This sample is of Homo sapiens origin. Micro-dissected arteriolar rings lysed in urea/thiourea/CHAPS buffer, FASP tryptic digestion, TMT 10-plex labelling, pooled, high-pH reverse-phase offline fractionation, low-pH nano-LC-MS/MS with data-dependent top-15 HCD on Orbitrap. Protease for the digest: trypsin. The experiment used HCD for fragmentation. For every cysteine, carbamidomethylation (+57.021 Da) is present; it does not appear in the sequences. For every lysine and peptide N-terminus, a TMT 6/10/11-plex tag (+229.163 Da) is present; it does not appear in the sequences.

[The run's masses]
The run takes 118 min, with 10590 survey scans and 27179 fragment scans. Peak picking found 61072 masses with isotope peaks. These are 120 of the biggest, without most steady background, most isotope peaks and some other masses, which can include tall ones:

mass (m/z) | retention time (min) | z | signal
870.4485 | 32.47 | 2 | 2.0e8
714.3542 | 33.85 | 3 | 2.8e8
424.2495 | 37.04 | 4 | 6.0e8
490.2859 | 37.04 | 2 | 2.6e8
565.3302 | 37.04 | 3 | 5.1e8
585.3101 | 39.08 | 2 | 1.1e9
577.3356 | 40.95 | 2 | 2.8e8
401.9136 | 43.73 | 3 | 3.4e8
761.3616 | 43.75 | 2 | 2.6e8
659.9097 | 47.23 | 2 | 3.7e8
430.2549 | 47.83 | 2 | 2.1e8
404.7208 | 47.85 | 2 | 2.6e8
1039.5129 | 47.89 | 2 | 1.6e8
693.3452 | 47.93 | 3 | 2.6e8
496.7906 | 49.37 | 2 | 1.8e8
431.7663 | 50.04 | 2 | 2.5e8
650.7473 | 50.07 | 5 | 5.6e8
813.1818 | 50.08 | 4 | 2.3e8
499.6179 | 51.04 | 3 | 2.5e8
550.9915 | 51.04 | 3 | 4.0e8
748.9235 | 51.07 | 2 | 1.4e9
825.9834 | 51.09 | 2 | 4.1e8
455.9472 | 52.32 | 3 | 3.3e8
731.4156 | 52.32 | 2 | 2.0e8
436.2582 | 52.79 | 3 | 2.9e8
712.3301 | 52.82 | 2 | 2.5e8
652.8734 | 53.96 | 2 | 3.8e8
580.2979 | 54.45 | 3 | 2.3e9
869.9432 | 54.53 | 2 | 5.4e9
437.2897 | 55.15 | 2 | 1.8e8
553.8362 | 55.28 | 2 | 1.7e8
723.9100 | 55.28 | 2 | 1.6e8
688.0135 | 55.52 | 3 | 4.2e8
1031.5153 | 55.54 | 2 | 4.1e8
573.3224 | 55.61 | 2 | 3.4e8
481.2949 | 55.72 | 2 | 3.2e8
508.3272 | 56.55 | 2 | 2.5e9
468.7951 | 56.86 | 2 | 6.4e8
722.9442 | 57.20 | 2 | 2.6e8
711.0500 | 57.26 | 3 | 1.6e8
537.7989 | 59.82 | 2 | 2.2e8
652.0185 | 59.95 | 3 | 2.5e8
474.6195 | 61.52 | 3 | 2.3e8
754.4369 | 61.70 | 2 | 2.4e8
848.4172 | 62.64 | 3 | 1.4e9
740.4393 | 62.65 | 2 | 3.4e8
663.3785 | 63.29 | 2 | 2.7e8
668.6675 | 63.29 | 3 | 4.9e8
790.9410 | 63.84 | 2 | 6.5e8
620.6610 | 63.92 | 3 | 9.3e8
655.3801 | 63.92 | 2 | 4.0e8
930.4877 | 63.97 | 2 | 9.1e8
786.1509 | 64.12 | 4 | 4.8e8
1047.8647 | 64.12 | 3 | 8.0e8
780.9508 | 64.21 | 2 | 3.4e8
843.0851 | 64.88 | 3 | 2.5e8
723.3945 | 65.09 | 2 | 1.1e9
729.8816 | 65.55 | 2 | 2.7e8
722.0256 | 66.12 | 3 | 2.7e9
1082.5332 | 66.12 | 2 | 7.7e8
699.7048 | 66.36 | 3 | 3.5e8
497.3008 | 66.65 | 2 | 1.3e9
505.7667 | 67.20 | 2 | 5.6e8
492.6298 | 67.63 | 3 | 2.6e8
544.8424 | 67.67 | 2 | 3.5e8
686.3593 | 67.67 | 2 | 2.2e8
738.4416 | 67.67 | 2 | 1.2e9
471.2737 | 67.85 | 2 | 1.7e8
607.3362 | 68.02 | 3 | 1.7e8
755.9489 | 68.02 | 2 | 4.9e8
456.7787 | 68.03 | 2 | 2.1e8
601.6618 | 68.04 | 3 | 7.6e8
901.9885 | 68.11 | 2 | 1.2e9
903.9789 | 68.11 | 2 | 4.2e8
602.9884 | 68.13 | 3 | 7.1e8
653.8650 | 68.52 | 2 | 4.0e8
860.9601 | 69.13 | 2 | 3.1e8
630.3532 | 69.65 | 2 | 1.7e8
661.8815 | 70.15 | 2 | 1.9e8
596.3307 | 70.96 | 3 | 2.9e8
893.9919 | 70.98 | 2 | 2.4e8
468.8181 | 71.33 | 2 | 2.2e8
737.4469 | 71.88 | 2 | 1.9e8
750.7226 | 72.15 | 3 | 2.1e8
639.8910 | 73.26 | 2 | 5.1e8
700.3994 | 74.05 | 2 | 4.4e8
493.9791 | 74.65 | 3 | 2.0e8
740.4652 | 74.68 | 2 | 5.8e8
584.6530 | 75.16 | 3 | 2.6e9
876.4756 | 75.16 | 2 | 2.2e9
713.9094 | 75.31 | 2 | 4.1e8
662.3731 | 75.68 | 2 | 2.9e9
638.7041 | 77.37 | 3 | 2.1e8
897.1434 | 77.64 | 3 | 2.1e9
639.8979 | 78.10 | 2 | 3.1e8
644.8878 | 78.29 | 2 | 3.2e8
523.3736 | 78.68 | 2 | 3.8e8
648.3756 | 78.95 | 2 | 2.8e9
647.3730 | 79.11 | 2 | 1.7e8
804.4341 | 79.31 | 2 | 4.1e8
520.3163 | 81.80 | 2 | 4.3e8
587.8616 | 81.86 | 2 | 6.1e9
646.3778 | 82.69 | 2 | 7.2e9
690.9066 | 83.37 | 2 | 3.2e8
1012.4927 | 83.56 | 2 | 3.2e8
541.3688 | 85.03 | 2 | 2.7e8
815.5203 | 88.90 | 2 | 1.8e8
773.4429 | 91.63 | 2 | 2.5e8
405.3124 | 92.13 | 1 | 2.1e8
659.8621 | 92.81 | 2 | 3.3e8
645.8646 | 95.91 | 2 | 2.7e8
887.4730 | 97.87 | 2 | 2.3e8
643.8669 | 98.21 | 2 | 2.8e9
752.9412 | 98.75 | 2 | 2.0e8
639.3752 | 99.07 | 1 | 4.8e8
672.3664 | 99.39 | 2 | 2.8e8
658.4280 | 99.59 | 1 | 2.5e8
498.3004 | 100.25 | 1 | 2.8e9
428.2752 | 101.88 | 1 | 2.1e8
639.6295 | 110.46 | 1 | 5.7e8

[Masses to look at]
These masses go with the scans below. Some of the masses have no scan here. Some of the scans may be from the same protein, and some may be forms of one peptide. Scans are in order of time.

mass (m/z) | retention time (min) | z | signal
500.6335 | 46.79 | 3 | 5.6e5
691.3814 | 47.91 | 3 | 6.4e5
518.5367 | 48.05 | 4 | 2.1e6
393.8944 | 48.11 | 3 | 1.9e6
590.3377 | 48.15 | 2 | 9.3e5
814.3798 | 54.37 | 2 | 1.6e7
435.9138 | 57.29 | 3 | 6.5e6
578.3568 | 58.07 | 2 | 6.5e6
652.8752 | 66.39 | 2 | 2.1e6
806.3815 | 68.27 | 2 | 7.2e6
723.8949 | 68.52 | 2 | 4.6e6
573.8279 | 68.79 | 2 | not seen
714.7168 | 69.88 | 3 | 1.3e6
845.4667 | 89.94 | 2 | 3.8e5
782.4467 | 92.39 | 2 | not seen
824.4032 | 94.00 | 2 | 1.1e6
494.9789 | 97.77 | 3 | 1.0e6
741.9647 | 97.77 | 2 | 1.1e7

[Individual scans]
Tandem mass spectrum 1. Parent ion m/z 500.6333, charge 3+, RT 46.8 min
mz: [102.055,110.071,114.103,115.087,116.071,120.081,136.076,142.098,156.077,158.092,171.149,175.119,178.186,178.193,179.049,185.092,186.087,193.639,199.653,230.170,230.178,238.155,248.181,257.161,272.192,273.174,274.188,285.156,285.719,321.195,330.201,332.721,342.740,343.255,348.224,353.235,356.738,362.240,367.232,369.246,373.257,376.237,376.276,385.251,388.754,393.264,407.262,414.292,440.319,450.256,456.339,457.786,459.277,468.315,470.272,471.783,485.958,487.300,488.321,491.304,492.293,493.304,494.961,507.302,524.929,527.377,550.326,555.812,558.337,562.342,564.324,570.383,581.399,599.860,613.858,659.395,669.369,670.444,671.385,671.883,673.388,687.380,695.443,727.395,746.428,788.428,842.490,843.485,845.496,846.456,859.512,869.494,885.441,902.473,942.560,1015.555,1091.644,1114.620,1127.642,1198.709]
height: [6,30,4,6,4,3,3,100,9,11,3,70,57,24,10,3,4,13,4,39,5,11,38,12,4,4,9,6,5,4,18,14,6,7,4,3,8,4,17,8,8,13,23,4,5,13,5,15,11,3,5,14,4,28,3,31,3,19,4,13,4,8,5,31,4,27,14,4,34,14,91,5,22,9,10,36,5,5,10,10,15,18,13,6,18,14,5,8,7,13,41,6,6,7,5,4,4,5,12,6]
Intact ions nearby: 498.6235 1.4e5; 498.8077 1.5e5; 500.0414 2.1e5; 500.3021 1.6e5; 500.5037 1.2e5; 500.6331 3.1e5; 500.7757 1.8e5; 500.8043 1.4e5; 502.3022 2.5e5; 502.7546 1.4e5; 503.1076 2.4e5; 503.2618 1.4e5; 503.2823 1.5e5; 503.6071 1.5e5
Assigned peaks:
Imm-E: 102.055
y(1)-NH3: 158.092
y(1): 175.119
b(1)++: 193.639
tag ion: 230.170
y(2)-NH3: 257.161
y(2): 274.188
int(ANV): 285.156
b(4)-NH3++: 348.224
b(4)++: 356.738
y(3): 373.257
b(5)++: 407.262
b(2)-NH3: 468.315
y(4)-NH3: 470.272
b(6)++: 471.783
y(4): 487.300
p-NH3+++: 494.961
b(7)++: 507.302
b(8)-NH3++: 555.812
y(5): 558.337
b(8)++: 564.324
b(3)-NH3: 581.399
b(9)++: 613.858
y(6)-H2O: 669.369
y(6): 687.380
b(4)-NH3: 695.443
y(7): 788.428
y(8)-NH3: 885.441
y(8): 902.473
b(6): 942.560
y(9): 1015.555
y(10): 1114.620
b(8): 1127.642
Candidate peptides:
  RVLNTEANVVR (0.99)
From: Sulfhydryl oxidase 1 (QSOX1, O00391)

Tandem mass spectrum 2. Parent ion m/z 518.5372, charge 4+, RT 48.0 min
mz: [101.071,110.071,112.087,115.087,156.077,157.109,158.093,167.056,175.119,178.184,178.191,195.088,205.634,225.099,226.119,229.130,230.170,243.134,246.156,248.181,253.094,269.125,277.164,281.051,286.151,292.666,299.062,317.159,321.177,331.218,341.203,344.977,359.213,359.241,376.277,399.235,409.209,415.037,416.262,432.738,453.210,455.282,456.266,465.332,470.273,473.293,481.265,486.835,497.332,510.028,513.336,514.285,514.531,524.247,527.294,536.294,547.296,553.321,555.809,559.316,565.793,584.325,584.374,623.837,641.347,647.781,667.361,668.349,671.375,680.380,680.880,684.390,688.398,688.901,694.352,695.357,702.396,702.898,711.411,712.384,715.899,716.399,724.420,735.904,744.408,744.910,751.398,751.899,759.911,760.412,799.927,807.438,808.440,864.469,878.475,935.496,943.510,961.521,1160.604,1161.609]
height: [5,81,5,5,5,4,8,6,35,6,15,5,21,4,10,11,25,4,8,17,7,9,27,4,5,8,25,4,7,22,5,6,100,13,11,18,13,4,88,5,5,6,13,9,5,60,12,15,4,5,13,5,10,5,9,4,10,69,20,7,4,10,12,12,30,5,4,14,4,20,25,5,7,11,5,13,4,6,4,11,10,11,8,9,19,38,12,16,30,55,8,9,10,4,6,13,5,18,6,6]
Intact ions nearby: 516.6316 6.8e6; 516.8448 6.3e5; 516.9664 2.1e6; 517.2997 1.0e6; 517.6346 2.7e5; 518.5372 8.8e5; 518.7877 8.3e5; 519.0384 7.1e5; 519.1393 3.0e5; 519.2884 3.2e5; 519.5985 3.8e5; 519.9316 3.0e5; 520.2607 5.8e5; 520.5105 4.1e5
Assigned peaks:
Imm-Q: 101.071
Imm-H: 110.071
Imm-R-NH3: 112.087
y(1)-H2O: 157.109
y(1)-NH3: 158.093
y(1): 175.119
int(HG): 195.088
int(DH-CO): 225.099
int(PQ): 226.119
y(2)-NH3: 229.130
tag ion: 230.170
int(LE): 243.134
y(2): 246.156
int(DH): 253.094
y(5)++: 277.164
int(ER): 286.151
y(9)+++: 321.177
a(1): 331.218
b(1): 359.213
y(3): 359.241
y(4)-NH3: 399.235
int(PPVD): 409.209
y(4): 416.262
y(8)++: 432.738
b(2): 456.266
int(ALER): 470.273
y(9)++: 481.265
p-NH3++++: 514.285
p-NH3++++ M+1: 514.531
y(5)-NH3: 536.294
b(8)-NH3++: 547.296
y(5): 553.321
b(8)++: 555.809
y(10)++: 559.316
b(3): 584.325
y(11)++: 623.837
b(4): 641.347
y(6): 668.349
y(12)-H2O++: 671.375
y(12)++: 680.380
y(12)++ M+1: 680.880
a(5): 684.390
b(5)-NH3: 695.357
b(11)++: 702.396
b(11)++ M+1: 702.898
b(5): 712.384
y(13)++: 715.899
y(13)++ M+1: 716.399
y(14)++: 744.408
b(12)-NH3++: 751.398
b(12)-NH3++ M+1: 751.899
b(12)++: 759.911
b(12)++ M+1: 760.412
y(15)-NH3++: 799.927
y(15)++: 808.440
y(8): 864.469
y(9)-H2O: 943.510
y(9): 961.521
Candidate peptides:
  EPQGALERPPVDHGLAR (0.99)
From: 2-oxoadipate dehydrogenase complex component E1 (DHTKD1, Q96HY7)

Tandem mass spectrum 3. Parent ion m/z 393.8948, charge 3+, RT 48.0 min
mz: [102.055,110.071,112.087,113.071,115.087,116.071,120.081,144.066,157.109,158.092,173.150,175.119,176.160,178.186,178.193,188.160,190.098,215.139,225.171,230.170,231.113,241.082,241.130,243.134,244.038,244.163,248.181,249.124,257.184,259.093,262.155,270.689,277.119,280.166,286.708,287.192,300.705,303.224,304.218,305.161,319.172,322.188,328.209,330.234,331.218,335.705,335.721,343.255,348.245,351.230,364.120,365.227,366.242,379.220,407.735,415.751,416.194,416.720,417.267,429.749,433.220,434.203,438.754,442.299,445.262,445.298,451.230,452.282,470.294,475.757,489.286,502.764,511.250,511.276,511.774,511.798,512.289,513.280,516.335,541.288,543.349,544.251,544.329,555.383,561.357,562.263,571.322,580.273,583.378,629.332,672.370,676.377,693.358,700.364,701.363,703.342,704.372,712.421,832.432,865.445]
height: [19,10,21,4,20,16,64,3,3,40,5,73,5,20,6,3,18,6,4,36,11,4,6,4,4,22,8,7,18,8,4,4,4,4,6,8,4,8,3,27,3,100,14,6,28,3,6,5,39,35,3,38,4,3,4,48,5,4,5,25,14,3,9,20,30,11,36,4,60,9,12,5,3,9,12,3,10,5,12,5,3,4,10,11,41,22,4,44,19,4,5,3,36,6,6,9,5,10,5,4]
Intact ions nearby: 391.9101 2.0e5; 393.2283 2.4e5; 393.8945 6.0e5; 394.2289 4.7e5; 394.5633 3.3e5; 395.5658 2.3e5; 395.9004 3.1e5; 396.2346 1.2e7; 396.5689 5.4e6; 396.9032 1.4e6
Assigned peaks:
Imm-E: 102.055
Imm-R-NH3: 112.087
Imm-F: 120.081
y(1)-H2O: 157.109
y(1)-NH3: 158.092
y(1): 175.119
int(LE-CO): 215.139
tag ion: 230.170
int(EE-H2O): 241.082
int(LE): 243.134
b(2)++: 244.163
int(EF-CO): 249.124
int(EE): 259.093
int(EF): 277.119
b(3)++: 300.705
a(1): 303.224
y(2)-NH3: 305.161
y(2): 322.188
b(1): 331.218
b(4)++: 365.227
y(6)-NH3++: 416.720
b(5)++: 429.749
y(3)-H2O: 433.220
y(3)-NH3: 434.203
y(3): 451.230
b(2)-NH3: 470.294
y(4)-H2O: 562.263
y(4): 580.273
b(3)-NH3: 583.378
y(5): 693.358
b(4)-NH3: 712.421
y(6)-NH3: 832.432
Candidate peptides:
  TRLEEFR (0.99)
From: Torsin-1A-interacting protein 1 (TOR1AIP1, Q5JTV8)

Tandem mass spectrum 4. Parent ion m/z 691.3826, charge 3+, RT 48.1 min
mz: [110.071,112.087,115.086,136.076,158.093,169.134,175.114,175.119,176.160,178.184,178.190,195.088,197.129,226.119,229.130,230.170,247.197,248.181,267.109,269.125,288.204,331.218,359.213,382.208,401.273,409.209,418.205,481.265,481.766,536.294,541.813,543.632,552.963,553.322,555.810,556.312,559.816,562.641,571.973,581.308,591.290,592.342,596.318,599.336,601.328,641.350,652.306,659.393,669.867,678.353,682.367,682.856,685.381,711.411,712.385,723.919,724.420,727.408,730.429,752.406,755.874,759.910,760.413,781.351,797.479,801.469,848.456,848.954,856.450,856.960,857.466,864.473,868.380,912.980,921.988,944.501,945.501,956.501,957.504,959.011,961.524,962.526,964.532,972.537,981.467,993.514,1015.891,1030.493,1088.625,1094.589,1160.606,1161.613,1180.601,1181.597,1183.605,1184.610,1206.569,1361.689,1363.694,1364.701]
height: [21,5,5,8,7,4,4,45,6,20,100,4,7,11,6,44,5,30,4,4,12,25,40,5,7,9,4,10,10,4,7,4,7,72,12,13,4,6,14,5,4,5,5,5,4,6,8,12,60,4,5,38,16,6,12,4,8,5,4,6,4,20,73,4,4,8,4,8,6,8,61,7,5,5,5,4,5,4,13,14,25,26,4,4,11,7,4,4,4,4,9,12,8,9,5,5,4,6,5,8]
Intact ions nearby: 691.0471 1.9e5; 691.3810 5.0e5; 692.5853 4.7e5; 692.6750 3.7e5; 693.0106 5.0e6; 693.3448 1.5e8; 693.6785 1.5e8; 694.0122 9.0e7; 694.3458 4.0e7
Assigned peaks:
Imm-H: 110.071
Imm-R-NH3: 112.087
y(1)-NH3: 158.093
y(1): 175.119
y(2)-NH3: 229.130
tag ion: 230.170
a(1): 331.218
b(1): 359.213
int(PPVD): 409.209
y(9)++: 481.265
y(9)++ M+1: 481.766
y(5)-NH3: 536.294
y(5): 553.322
b(8)++: 555.810
b(8)++ M+1: 556.312
b(4): 641.350
b(5): 712.385
b(12)++: 759.910
b(12)++ M+1: 760.413
y(16)-NH3++: 848.456
y(16)-NH3++ M+1: 848.954
y(8): 864.473
y(9)-NH3: 944.501
y(9)-NH3 M+1: 945.501
y(9): 961.524
y(9) M+1: 962.526
Candidate peptides:
  EPQGALERPPVDHGLAR with an M+1 precursor (0.99)
From: 2-oxoadipate dehydrogenase complex component E1 (DHTKD1, Q96HY7)

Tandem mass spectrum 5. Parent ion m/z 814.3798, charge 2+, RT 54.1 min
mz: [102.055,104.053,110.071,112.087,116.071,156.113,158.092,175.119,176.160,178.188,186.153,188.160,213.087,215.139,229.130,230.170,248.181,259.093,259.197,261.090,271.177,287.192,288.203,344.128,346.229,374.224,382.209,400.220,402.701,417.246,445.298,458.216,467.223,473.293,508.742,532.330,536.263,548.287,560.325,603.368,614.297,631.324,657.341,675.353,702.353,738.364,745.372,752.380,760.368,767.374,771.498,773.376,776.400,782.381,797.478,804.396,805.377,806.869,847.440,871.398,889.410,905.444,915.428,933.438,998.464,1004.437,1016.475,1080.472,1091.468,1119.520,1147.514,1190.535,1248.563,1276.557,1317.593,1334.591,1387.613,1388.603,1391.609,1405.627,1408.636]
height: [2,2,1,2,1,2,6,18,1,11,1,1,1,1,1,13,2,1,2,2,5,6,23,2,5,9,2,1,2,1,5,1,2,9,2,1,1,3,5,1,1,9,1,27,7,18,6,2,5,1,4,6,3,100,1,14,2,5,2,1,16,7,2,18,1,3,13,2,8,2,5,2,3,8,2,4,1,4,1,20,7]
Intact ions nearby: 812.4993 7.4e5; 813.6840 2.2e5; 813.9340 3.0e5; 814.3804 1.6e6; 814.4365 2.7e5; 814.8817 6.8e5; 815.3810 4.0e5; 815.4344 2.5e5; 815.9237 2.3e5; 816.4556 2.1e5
Assigned peaks:
Imm-E: 102.055
Imm-M: 104.053
Imm-R-NH3: 112.087
y(1)-NH3: 158.092
y(1): 175.119
tag ion: 230.170
a(1): 259.197
y(2)-NH3: 271.177
b(1): 287.192
y(2): 288.203
a(2): 346.229
b(2): 374.224
y(3)-NH3: 400.220
y(3): 417.246
a(3): 445.298
b(3): 473.293
a(4): 532.330
y(4): 548.287
b(4): 560.325
y(5)-CH4SO: 631.324
b(5)-H2O: 657.341
b(5): 675.353
y(6)-CH4SO: 760.368
a(6): 776.400
p-CH4SO++: 782.381
b(6): 804.396
p-H2O++: 805.377
y(7)-CH4SO: 889.410
a(7): 905.444
b(7)-H2O: 915.428
b(7): 933.438
y(8)-CH4SO: 1004.437
b(8)-CH4SO: 1016.475
b(8): 1080.472
y(9)-CH4SO: 1091.468
b(9)-CH4SO: 1147.514
y(10)-CH4SO: 1190.535
b(10)-CH4SO: 1276.557
Candidate peptides:
  GSVSDEEM(+15.99)MELR (0.99)
From: Plastin-2 (LCP1, P13796)

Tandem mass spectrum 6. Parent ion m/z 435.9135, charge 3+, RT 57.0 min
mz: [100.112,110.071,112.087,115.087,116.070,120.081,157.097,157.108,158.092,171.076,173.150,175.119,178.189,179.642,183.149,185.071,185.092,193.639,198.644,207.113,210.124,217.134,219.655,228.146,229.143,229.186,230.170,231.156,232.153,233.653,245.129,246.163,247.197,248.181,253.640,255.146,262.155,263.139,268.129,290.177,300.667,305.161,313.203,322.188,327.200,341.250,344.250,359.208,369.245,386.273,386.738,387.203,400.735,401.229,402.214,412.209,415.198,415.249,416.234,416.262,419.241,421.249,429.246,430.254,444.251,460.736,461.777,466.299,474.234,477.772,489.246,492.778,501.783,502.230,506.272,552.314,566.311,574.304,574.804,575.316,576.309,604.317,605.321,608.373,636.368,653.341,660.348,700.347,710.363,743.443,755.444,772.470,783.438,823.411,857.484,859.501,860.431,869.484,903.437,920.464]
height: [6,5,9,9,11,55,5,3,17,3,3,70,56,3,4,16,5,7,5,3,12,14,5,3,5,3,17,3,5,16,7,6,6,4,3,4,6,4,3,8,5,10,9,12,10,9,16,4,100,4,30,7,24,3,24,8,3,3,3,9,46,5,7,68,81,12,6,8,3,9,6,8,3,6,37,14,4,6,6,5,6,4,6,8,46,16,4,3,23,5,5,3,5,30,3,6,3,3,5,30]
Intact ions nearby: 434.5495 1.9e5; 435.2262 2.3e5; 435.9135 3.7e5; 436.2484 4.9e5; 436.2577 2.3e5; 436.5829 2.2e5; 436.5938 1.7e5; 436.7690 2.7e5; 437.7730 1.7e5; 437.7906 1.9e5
Assigned peaks:
Imm-R-NH3: 112.087
Imm-F: 120.081
y(1)-H2O: 157.108
y(1)-NH3: 158.092
y(1): 175.119
y(3)++: 210.124
tag ion: 230.170
y(4)-NH3++: 245.129
y(4)++: 253.640
y(2)-NH3: 305.161
y(2): 322.188
b(5)++: 400.735
y(3)-H2O: 401.229
y(3)-NH3: 402.214
y(3): 419.241
b(6)++: 444.251
y(4)-NH3: 489.246
b(7)++: 492.778
y(4): 506.272
b(8)++: 566.311
b(5)-NH3: 783.438
b(6)-H2O: 869.484
Candidate peptides:
  AVRM(+15.99)PSPFR (0.65)
From: Protein ITPRID2 (ITPRID2, P28290), if the peptide is right

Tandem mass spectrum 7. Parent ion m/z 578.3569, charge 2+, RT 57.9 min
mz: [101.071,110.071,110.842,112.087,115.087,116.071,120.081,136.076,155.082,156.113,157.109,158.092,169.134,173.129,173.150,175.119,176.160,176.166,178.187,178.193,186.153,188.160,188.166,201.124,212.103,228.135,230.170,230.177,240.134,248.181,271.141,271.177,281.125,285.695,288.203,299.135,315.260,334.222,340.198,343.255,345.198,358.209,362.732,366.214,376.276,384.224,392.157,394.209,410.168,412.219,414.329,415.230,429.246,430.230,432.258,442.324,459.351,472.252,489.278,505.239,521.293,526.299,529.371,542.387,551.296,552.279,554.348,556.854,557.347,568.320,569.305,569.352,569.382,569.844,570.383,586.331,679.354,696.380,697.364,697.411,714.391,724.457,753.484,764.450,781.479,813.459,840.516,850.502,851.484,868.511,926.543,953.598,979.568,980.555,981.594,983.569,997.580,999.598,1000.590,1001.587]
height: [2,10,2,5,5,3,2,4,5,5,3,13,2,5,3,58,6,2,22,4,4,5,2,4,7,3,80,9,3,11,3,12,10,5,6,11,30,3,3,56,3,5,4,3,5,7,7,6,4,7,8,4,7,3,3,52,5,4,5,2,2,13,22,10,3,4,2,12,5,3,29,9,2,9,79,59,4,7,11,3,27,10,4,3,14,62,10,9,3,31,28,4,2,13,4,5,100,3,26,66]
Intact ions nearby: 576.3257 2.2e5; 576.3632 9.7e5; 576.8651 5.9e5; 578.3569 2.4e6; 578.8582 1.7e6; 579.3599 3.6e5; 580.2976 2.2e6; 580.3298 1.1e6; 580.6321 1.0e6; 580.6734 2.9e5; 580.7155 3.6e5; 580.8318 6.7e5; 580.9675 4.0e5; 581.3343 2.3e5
Assigned peaks:
Imm-Q: 101.071
Imm-R-NH3: 112.087
int(PG): 155.082
y(1)-H2O: 157.109
y(1)-NH3: 158.092
int(SL-CO): 173.129
y(1): 175.119
int(SL): 201.124
int(PGG): 212.103
int(VQ): 228.135
tag ion: 230.170
y(2)-NH3: 271.177
y(2): 288.203
int(PGGS): 299.135
a(1): 315.260
b(1): 343.255
y(3)-NH3: 358.209
int(PGGSL): 412.219
a(2): 414.329
y(4)-NH3: 415.230
y(4): 432.258
b(2): 442.324
y(5)-NH3: 472.252
y(5): 489.278
a(3): 542.387
y(6)-H2O: 568.320
y(6)-NH3: 569.305
p-H2O++: 569.352
p-NH3++: 569.844
b(3): 570.383
y(6): 586.331
y(7)-H2O: 696.380
y(7)-NH3: 697.364
y(7): 714.391
b(5): 724.457
a(6): 753.484
b(6)-NH3: 764.450
b(6): 781.479
y(8): 813.459
a(7): 840.516
b(7)-H2O: 850.502
b(7)-NH3: 851.484
b(7): 868.511
a(8): 953.598
b(8): 981.594
Candidate peptides:
  LVQPGGSLR (0.99)
From: Immunoglobulin heavy variable 3-74 (IGHV3-74, A0A0B4J1X5) (or a close relative)

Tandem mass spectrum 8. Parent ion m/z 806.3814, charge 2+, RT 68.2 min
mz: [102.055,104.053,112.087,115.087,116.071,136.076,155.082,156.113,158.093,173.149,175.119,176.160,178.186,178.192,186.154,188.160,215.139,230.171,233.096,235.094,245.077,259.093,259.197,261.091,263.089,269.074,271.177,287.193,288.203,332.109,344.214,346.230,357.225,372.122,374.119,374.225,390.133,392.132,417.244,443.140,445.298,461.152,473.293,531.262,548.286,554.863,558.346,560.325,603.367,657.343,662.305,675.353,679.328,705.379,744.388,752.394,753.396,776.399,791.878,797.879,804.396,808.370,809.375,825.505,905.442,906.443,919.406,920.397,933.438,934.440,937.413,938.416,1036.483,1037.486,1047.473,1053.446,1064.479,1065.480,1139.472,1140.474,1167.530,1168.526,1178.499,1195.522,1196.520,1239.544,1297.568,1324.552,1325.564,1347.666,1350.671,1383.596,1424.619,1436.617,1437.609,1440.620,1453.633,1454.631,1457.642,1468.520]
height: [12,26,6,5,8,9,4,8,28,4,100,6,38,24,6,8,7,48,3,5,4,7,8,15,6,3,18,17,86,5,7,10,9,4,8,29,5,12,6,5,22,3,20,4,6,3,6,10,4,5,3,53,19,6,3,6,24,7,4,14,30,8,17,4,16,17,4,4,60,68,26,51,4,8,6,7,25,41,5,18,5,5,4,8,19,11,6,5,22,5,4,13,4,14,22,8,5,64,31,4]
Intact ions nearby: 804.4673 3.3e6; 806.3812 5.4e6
Against scan 5, the neutral mass is about 16.00 Da lighter. Shared peaks include that scan's b(4), b(5), b(6), b(7), y(1), y(2), y(3) and y(4). Moved by the same mass: that scan's b(8) to 1064.479.
Assigned peaks:
Imm-E: 102.055
Imm-M: 104.053
Imm-R-NH3: 112.087
y(1)-NH3: 158.093
y(1): 175.119
tag ion: 230.171
int(EM-CO): 233.096
int(MM-CO): 235.094
int(DE): 245.077
int(EE): 259.093
a(1): 259.197
int(EM): 261.091
int(MM): 263.089
y(2)-NH3: 271.177
b(1): 287.193
y(2): 288.203
int(SDE): 332.109
a(2): 346.230
int(EEM-H2O): 372.122
int(DEE): 374.119
b(2): 374.225
int(EEM): 390.133
int(EMM): 392.132
y(3): 417.244
a(3): 445.298
int(SDEE): 461.152
b(3): 473.293
y(4)-NH3: 531.262
y(4): 548.286
b(4): 560.325
b(5)-H2O: 657.343
y(5)-NH3: 662.305
b(5): 675.353
y(5): 679.328
a(6): 776.399
b(6): 804.396
y(6): 808.370
a(7): 905.442
a(7) M+1: 906.443
y(7)-H2O: 919.406
b(7): 933.438
b(7) M+1: 934.440
y(7): 937.413
a(8): 1036.483
b(8): 1064.479
y(9): 1139.472
a(9): 1167.530
a(9) M+1: 1168.526
b(9): 1195.522
b(10): 1324.552
y(11): 1325.564
Candidate peptides:
  GSVSDEEMMELR (0.99)
From: Plastin-2 (LCP1, P13796)

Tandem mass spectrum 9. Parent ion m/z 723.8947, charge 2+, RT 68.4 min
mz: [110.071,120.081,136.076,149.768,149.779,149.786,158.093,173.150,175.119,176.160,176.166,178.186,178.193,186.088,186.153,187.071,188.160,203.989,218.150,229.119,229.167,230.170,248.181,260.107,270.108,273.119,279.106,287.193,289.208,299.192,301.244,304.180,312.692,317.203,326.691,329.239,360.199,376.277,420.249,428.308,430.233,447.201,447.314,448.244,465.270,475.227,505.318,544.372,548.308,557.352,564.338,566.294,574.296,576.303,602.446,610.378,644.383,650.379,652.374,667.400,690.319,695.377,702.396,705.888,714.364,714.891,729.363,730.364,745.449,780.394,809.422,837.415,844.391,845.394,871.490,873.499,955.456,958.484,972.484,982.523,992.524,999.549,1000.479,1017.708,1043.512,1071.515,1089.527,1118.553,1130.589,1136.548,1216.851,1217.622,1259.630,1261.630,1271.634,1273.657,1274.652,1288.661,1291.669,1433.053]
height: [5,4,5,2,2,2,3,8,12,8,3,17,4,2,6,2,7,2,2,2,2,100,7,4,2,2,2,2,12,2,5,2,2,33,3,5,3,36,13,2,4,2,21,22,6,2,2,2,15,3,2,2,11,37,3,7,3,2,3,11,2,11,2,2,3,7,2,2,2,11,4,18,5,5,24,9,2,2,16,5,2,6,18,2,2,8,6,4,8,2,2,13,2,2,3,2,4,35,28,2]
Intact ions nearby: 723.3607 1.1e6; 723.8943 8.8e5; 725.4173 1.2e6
Assigned peaks:
Imm-F: 120.081
Imm-Y: 136.076
tag ion: 230.170
int(MQ): 260.107
a(1): 289.208
b(1): 317.203
y(1): 376.277
a(2): 420.249
b(2)-H2O: 430.233
y(2): 447.314
b(2): 448.244
a(3): 548.308
b(3): 576.303
y(3): 610.378
y(4)-NH3: 650.379
y(4): 667.400
p-H2O++: 714.891
b(5): 780.394
a(6): 809.422
b(6): 837.415
y(6): 871.490
a(7): 972.484
y(7)-NH3: 982.523
y(7): 999.549
b(7): 1000.479
b(8): 1071.515
y(8): 1130.589
Candidate peptides:
  SMQFGGYAK (0.99)
From: Heme-binding protein 1 (HEBP1, Q9NRV9)

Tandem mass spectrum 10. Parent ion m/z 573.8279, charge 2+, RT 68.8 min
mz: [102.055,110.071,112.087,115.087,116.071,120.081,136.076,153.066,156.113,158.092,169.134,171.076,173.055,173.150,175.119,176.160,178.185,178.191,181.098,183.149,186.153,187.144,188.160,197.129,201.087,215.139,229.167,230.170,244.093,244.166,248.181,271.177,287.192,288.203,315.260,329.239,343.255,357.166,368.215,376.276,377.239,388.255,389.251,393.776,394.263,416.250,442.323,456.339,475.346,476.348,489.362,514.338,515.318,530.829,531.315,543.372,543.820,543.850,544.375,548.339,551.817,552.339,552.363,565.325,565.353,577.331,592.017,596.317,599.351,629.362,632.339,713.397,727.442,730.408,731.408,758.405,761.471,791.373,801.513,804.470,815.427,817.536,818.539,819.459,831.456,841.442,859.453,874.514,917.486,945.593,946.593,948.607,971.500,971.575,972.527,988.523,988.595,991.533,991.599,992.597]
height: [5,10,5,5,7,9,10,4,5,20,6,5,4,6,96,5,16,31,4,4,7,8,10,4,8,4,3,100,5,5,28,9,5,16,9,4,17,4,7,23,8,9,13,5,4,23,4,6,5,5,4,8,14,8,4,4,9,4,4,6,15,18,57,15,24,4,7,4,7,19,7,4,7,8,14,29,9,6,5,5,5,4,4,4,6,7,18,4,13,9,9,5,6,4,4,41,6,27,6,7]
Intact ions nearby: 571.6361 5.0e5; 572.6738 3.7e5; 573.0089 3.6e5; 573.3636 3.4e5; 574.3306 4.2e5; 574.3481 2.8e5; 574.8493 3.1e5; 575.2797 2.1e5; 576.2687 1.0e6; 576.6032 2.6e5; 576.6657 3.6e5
Assigned peaks:
Imm-E: 102.055
Imm-R-NH3: 112.087
y(1)-NH3: 158.092
y(1): 175.119
tag ion: 230.170
y(2)-NH3: 271.177
y(2): 288.203
a(1): 388.255
y(3): 389.251
b(1): 416.250
b(2): 515.318
b(3): 629.362
y(5): 632.339
y(6)-H2O: 713.397
a(4): 730.408
y(6): 731.408
b(4): 758.405
a(5): 831.456
b(5)-H2O: 841.442
b(5): 859.453
Candidate peptides:
  WVNETLR (0.98)
From: Plastin-2 (LCP1, P13796)

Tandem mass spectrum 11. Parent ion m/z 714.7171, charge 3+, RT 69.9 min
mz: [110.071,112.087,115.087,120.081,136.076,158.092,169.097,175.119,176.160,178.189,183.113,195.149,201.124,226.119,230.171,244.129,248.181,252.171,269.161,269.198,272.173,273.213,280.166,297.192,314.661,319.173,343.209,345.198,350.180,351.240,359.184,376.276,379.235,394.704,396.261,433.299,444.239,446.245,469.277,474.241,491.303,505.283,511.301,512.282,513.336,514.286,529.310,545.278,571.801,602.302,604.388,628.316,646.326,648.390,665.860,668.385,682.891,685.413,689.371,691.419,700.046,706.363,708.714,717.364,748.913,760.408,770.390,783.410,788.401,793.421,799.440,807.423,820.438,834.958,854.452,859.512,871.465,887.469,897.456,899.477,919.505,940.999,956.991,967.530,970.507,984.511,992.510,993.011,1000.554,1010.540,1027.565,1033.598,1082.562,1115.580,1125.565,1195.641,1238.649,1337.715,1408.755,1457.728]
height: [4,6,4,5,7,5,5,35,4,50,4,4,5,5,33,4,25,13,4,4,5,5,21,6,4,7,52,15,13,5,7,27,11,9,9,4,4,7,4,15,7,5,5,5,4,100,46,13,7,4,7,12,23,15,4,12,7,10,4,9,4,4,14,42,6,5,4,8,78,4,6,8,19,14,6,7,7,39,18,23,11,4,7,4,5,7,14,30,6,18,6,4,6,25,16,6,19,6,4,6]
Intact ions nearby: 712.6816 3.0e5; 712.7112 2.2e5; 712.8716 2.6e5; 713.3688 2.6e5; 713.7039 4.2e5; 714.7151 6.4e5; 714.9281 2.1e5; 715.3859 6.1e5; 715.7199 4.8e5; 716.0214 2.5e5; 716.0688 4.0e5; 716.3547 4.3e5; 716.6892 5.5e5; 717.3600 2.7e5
Assigned peaks:
Imm-R-NH3: 112.087
y(1)-NH3: 158.092
y(1): 175.119
int(ATA-H2O): 226.119
tag ion: 230.171
int(ATA): 244.129
y(3): 319.173
y(6)++: 343.209
b(1): 345.198
a(2): 446.245
b(2): 474.241
y(9)-H2O++: 505.283
y(5)-H2O: 511.301
y(5)-NH3: 512.282
y(9)++: 514.286
y(5): 529.310
b(3): 545.278
y(10)++: 571.801
b(4)-H2O: 628.316
b(4): 646.326
y(6)-NH3: 668.385
y(6): 685.413
a(5): 689.371
p-H2O+++: 708.714
b(5): 717.364
y(14)++: 748.913
a(6): 760.408
b(6)-H2O: 770.390
y(7)-NH3: 783.410
b(6): 788.401
y(15)++: 799.440
b(13)++: 807.423
y(16)++: 834.958
b(7): 887.469
y(8)-NH3: 897.456
y(17)++: 899.477
b(16)++: 940.999
b(17)++: 984.511
b(8): 1000.554
y(9)-NH3: 1010.540
y(9): 1027.565
b(9): 1115.580
y(10)-NH3: 1125.565
y(11)-NH3: 1238.649
y(12)-NH3: 1337.715
y(13)-NH3: 1408.755
b(12): 1457.728
Candidate peptides:
  DEATAAVIDLNDRPIGSR (0.99)
From: RNA-binding protein 12 (RBM12, Q9NTZ6)

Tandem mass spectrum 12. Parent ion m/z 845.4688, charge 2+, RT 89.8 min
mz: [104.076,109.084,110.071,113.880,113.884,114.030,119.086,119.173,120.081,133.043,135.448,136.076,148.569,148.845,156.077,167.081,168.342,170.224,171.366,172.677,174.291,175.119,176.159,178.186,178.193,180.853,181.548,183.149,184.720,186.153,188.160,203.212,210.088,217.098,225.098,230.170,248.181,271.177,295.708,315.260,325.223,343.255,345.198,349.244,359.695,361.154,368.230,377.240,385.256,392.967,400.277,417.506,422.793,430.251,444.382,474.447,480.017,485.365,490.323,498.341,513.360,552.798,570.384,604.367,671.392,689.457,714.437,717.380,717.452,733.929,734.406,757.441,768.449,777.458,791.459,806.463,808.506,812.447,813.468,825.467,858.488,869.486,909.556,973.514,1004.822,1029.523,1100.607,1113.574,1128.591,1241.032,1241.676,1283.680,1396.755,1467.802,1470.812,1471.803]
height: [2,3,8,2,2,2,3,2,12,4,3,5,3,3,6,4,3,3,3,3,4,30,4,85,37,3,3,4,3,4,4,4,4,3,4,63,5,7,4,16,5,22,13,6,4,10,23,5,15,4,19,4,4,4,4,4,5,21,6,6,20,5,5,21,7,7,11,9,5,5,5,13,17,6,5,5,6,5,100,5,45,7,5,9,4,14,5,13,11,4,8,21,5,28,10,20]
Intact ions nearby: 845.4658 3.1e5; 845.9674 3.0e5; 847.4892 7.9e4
Assigned peaks:
Imm-C(cam): 133.043
y(1): 175.119
tag ion: 230.170
y(2)-NH3: 271.177
a(1): 315.260
b(1): 343.255
int(TCV): 361.154
y(3)-NH3: 368.230
y(3): 385.256
b(2): 400.277
a(3): 485.365
y(4): 498.341
b(3): 513.360
b(4): 570.384
y(6): 757.441
b(6)-CH4SO: 768.449
p-CH4SO++: 813.468
y(7): 858.488
y(8): 973.514
b(8)-CH4SO: 1029.523
y(10)-CH4SO: 1113.574
b(9)-CH4SO: 1128.591
b(10)-CH4SO: 1241.676
y(12)-CH4SO: 1283.680
Candidate peptides:
  LGIGM(+15.99)DTCVIPLR (0.99)
From: Selenide, water dikinase 1 (SEPHS1, P49903)

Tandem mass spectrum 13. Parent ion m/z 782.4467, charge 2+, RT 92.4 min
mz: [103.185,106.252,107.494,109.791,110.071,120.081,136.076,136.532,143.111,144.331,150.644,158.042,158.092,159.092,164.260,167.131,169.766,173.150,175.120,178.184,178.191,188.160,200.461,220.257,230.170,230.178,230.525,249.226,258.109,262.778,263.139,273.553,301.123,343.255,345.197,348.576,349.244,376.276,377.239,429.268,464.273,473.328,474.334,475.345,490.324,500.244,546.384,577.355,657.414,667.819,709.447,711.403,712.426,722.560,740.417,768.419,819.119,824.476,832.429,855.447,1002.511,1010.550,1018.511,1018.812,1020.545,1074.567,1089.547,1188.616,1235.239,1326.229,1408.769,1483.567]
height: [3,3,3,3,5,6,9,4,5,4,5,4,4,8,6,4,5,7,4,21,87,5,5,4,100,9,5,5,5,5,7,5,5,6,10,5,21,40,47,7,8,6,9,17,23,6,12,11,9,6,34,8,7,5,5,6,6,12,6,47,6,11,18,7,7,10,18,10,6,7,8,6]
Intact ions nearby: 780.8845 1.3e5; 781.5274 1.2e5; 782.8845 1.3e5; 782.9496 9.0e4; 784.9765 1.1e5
Assigned peaks:
Imm-F: 120.081
Imm-Y: 136.076
tag ion: 230.170
a(1): 349.244
y(1): 376.276
b(1): 377.239
y(2): 475.345
b(2): 490.324
y(3): 546.384
b(3): 577.355
y(4): 709.447
a(4): 712.426
b(4): 740.417
y(5): 824.476
b(5): 855.447
b(6): 1018.511
y(7): 1074.567
b(7): 1089.547
b(8): 1188.616
Candidate peptides:
  FLSYDYAVK (0.99)
From: Prenylcysteine oxidase 1 (PCYOX1, Q9UHG3)

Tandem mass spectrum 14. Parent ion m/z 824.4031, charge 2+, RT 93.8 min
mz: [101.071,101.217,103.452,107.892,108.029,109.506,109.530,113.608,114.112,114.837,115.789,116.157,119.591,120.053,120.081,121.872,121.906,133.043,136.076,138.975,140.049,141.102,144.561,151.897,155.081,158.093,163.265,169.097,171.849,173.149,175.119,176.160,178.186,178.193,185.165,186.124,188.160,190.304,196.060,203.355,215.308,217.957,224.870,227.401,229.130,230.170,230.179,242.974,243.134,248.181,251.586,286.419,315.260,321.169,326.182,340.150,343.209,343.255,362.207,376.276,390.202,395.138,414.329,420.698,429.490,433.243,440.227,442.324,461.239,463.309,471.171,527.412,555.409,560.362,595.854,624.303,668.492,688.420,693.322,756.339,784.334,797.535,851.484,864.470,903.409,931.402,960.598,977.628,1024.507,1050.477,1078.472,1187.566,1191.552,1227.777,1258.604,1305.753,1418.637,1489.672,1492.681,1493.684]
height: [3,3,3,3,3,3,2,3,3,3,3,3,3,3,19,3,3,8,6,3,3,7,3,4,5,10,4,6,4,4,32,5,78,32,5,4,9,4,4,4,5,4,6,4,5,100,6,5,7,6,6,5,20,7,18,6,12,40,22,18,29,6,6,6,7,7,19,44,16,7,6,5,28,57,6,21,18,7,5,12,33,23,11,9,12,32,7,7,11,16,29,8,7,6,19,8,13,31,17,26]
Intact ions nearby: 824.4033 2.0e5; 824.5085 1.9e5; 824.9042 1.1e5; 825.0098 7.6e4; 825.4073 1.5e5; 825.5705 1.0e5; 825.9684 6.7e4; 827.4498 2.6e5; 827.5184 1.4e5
Assigned peaks:
Imm-F: 120.081
Imm-C(cam): 133.043
Imm-Y: 136.076
y(1)-NH3: 158.093
y(1): 175.119
y(2)-NH3: 229.130
tag ion: 230.170
y(3)-NH3: 326.182
y(3): 343.209
a(1): 362.207
b(1): 390.202
int(AYC): 395.138
a(2): 433.243
y(4)-NH3: 440.227
b(2): 461.239
int(YCF): 471.171
b(3): 624.303
a(4): 756.339
b(4): 784.334
y(7): 864.470
a(5): 903.409
b(5): 931.402
y(8): 1024.507
a(6): 1050.477
b(6): 1078.472
y(9): 1187.566
b(7): 1191.552
y(10): 1258.604
Candidate peptides:
  CAYCFFLNPAR (0.99)
From: Endoplasmic reticulum junction formation protein lunapark (LNPK, Q9C0E8)
Probable co-eluting peptide: IVILEYQPSK (2+, m/z 824.51): y(1) 376.276, b(2) 442.324, y(2) 463.309, b(3) 555.409, y(3) 560.362, b(4) 668.492, y(4) 688.420, b(5) 797.535, y(5) 851.484, b(6) 960.598

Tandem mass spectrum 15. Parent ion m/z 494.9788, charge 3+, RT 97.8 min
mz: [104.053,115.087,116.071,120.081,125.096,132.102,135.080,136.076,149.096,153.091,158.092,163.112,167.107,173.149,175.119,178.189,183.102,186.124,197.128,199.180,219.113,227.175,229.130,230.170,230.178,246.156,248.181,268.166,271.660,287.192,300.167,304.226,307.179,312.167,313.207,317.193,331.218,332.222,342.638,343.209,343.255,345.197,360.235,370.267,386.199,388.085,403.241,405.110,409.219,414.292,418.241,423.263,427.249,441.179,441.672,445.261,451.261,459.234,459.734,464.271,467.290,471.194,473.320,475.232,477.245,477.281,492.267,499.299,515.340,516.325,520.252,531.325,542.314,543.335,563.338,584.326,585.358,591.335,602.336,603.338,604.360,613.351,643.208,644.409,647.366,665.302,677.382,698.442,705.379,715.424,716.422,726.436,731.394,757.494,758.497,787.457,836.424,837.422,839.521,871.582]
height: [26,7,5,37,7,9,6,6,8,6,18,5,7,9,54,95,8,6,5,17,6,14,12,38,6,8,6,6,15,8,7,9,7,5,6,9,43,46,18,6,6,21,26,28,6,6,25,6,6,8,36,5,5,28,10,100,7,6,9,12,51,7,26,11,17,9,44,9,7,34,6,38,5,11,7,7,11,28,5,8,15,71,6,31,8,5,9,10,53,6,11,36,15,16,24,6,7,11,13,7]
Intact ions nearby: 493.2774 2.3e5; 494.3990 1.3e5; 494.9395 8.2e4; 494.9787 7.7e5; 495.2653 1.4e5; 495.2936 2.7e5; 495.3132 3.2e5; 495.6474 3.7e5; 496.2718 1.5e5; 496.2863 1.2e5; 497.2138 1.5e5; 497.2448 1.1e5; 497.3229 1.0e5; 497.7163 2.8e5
Assigned peaks:
y(1)-NH3: 158.092
y(1): 175.119
y(2)-NH3: 229.130
tag ion: 230.170
y(2): 246.156
y(3)-NH3: 300.167
y(3): 317.193
y(4): 418.241
b(2)-H2O: 427.249
b(2): 445.261
y(5): 531.325
b(3): 542.314
a(4): 585.358
b(4): 613.351
y(6): 644.409
a(5): 698.442
b(5): 726.436
y(7): 757.494
b(6): 839.521
Candidate peptides:
  SQPAILLLTAAR (0.99)
From: Torsin-1A-interacting protein 1 (TOR1AIP1, Q5JTV8)

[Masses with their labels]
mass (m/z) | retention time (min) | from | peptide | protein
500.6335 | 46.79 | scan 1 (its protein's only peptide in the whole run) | RVLNTEANVVR | QSOX1 (rests on one peptide)
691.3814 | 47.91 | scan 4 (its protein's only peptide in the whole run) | EPQGALERPPVDHGLAR with an M+1 precursor | DHTKD1 (rests on one peptide)
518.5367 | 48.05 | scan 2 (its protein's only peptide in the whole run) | EPQGALERPPVDHGLAR | DHTKD1 (rests on one peptide)
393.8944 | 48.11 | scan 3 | TRLEEFR | TOR1AIP1
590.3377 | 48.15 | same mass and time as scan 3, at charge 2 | TRLEEFR | TOR1AIP1
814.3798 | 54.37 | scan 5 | GSVSDEEM(+15.99)MELR | LCP1
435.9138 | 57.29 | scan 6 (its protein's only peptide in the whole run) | AVRM(+15.99)PSPFR (uncertain) | ITPRID2, if the peptide is right (rests on one peptide)
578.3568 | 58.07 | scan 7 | LVQPGGSLR | IGHV3-74 (or a close relative)
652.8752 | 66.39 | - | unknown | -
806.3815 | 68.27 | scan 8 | GSVSDEEMMELR | LCP1
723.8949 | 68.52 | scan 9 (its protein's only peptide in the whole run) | SMQFGGYAK | HEBP1 (rests on one peptide)
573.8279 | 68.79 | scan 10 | WVNETLR | LCP1
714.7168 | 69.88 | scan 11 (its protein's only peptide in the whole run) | DEATAAVIDLNDRPIGSR | RBM12 (rests on one peptide)
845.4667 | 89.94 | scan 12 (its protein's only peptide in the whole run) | LGIGM(+15.99)DTCVIPLR | SEPHS1 (rests on one peptide)
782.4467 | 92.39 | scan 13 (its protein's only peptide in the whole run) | FLSYDYAVK | PCYOX1 (rests on one peptide)
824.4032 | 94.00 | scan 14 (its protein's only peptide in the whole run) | CAYCFFLNPAR | LNPK (rests on one peptide)
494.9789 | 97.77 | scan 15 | SQPAILLLTAAR | TOR1AIP1
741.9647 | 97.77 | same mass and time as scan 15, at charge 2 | SQPAILLLTAAR | TOR1AIP1

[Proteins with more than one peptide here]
- Scans 3 and 15: 2 peptides of Torsin-1A-interacting protein 1 (TOR1AIP1, Q5JTV8). These scans cover residues 85-91 and 405-416 of its 583 residues.
- Scans 5, 8 and 10: 2 peptides of Plastin-2 (LCP1, P13796). These scans cover residues 4-15 and 524-530 of its 627 residues.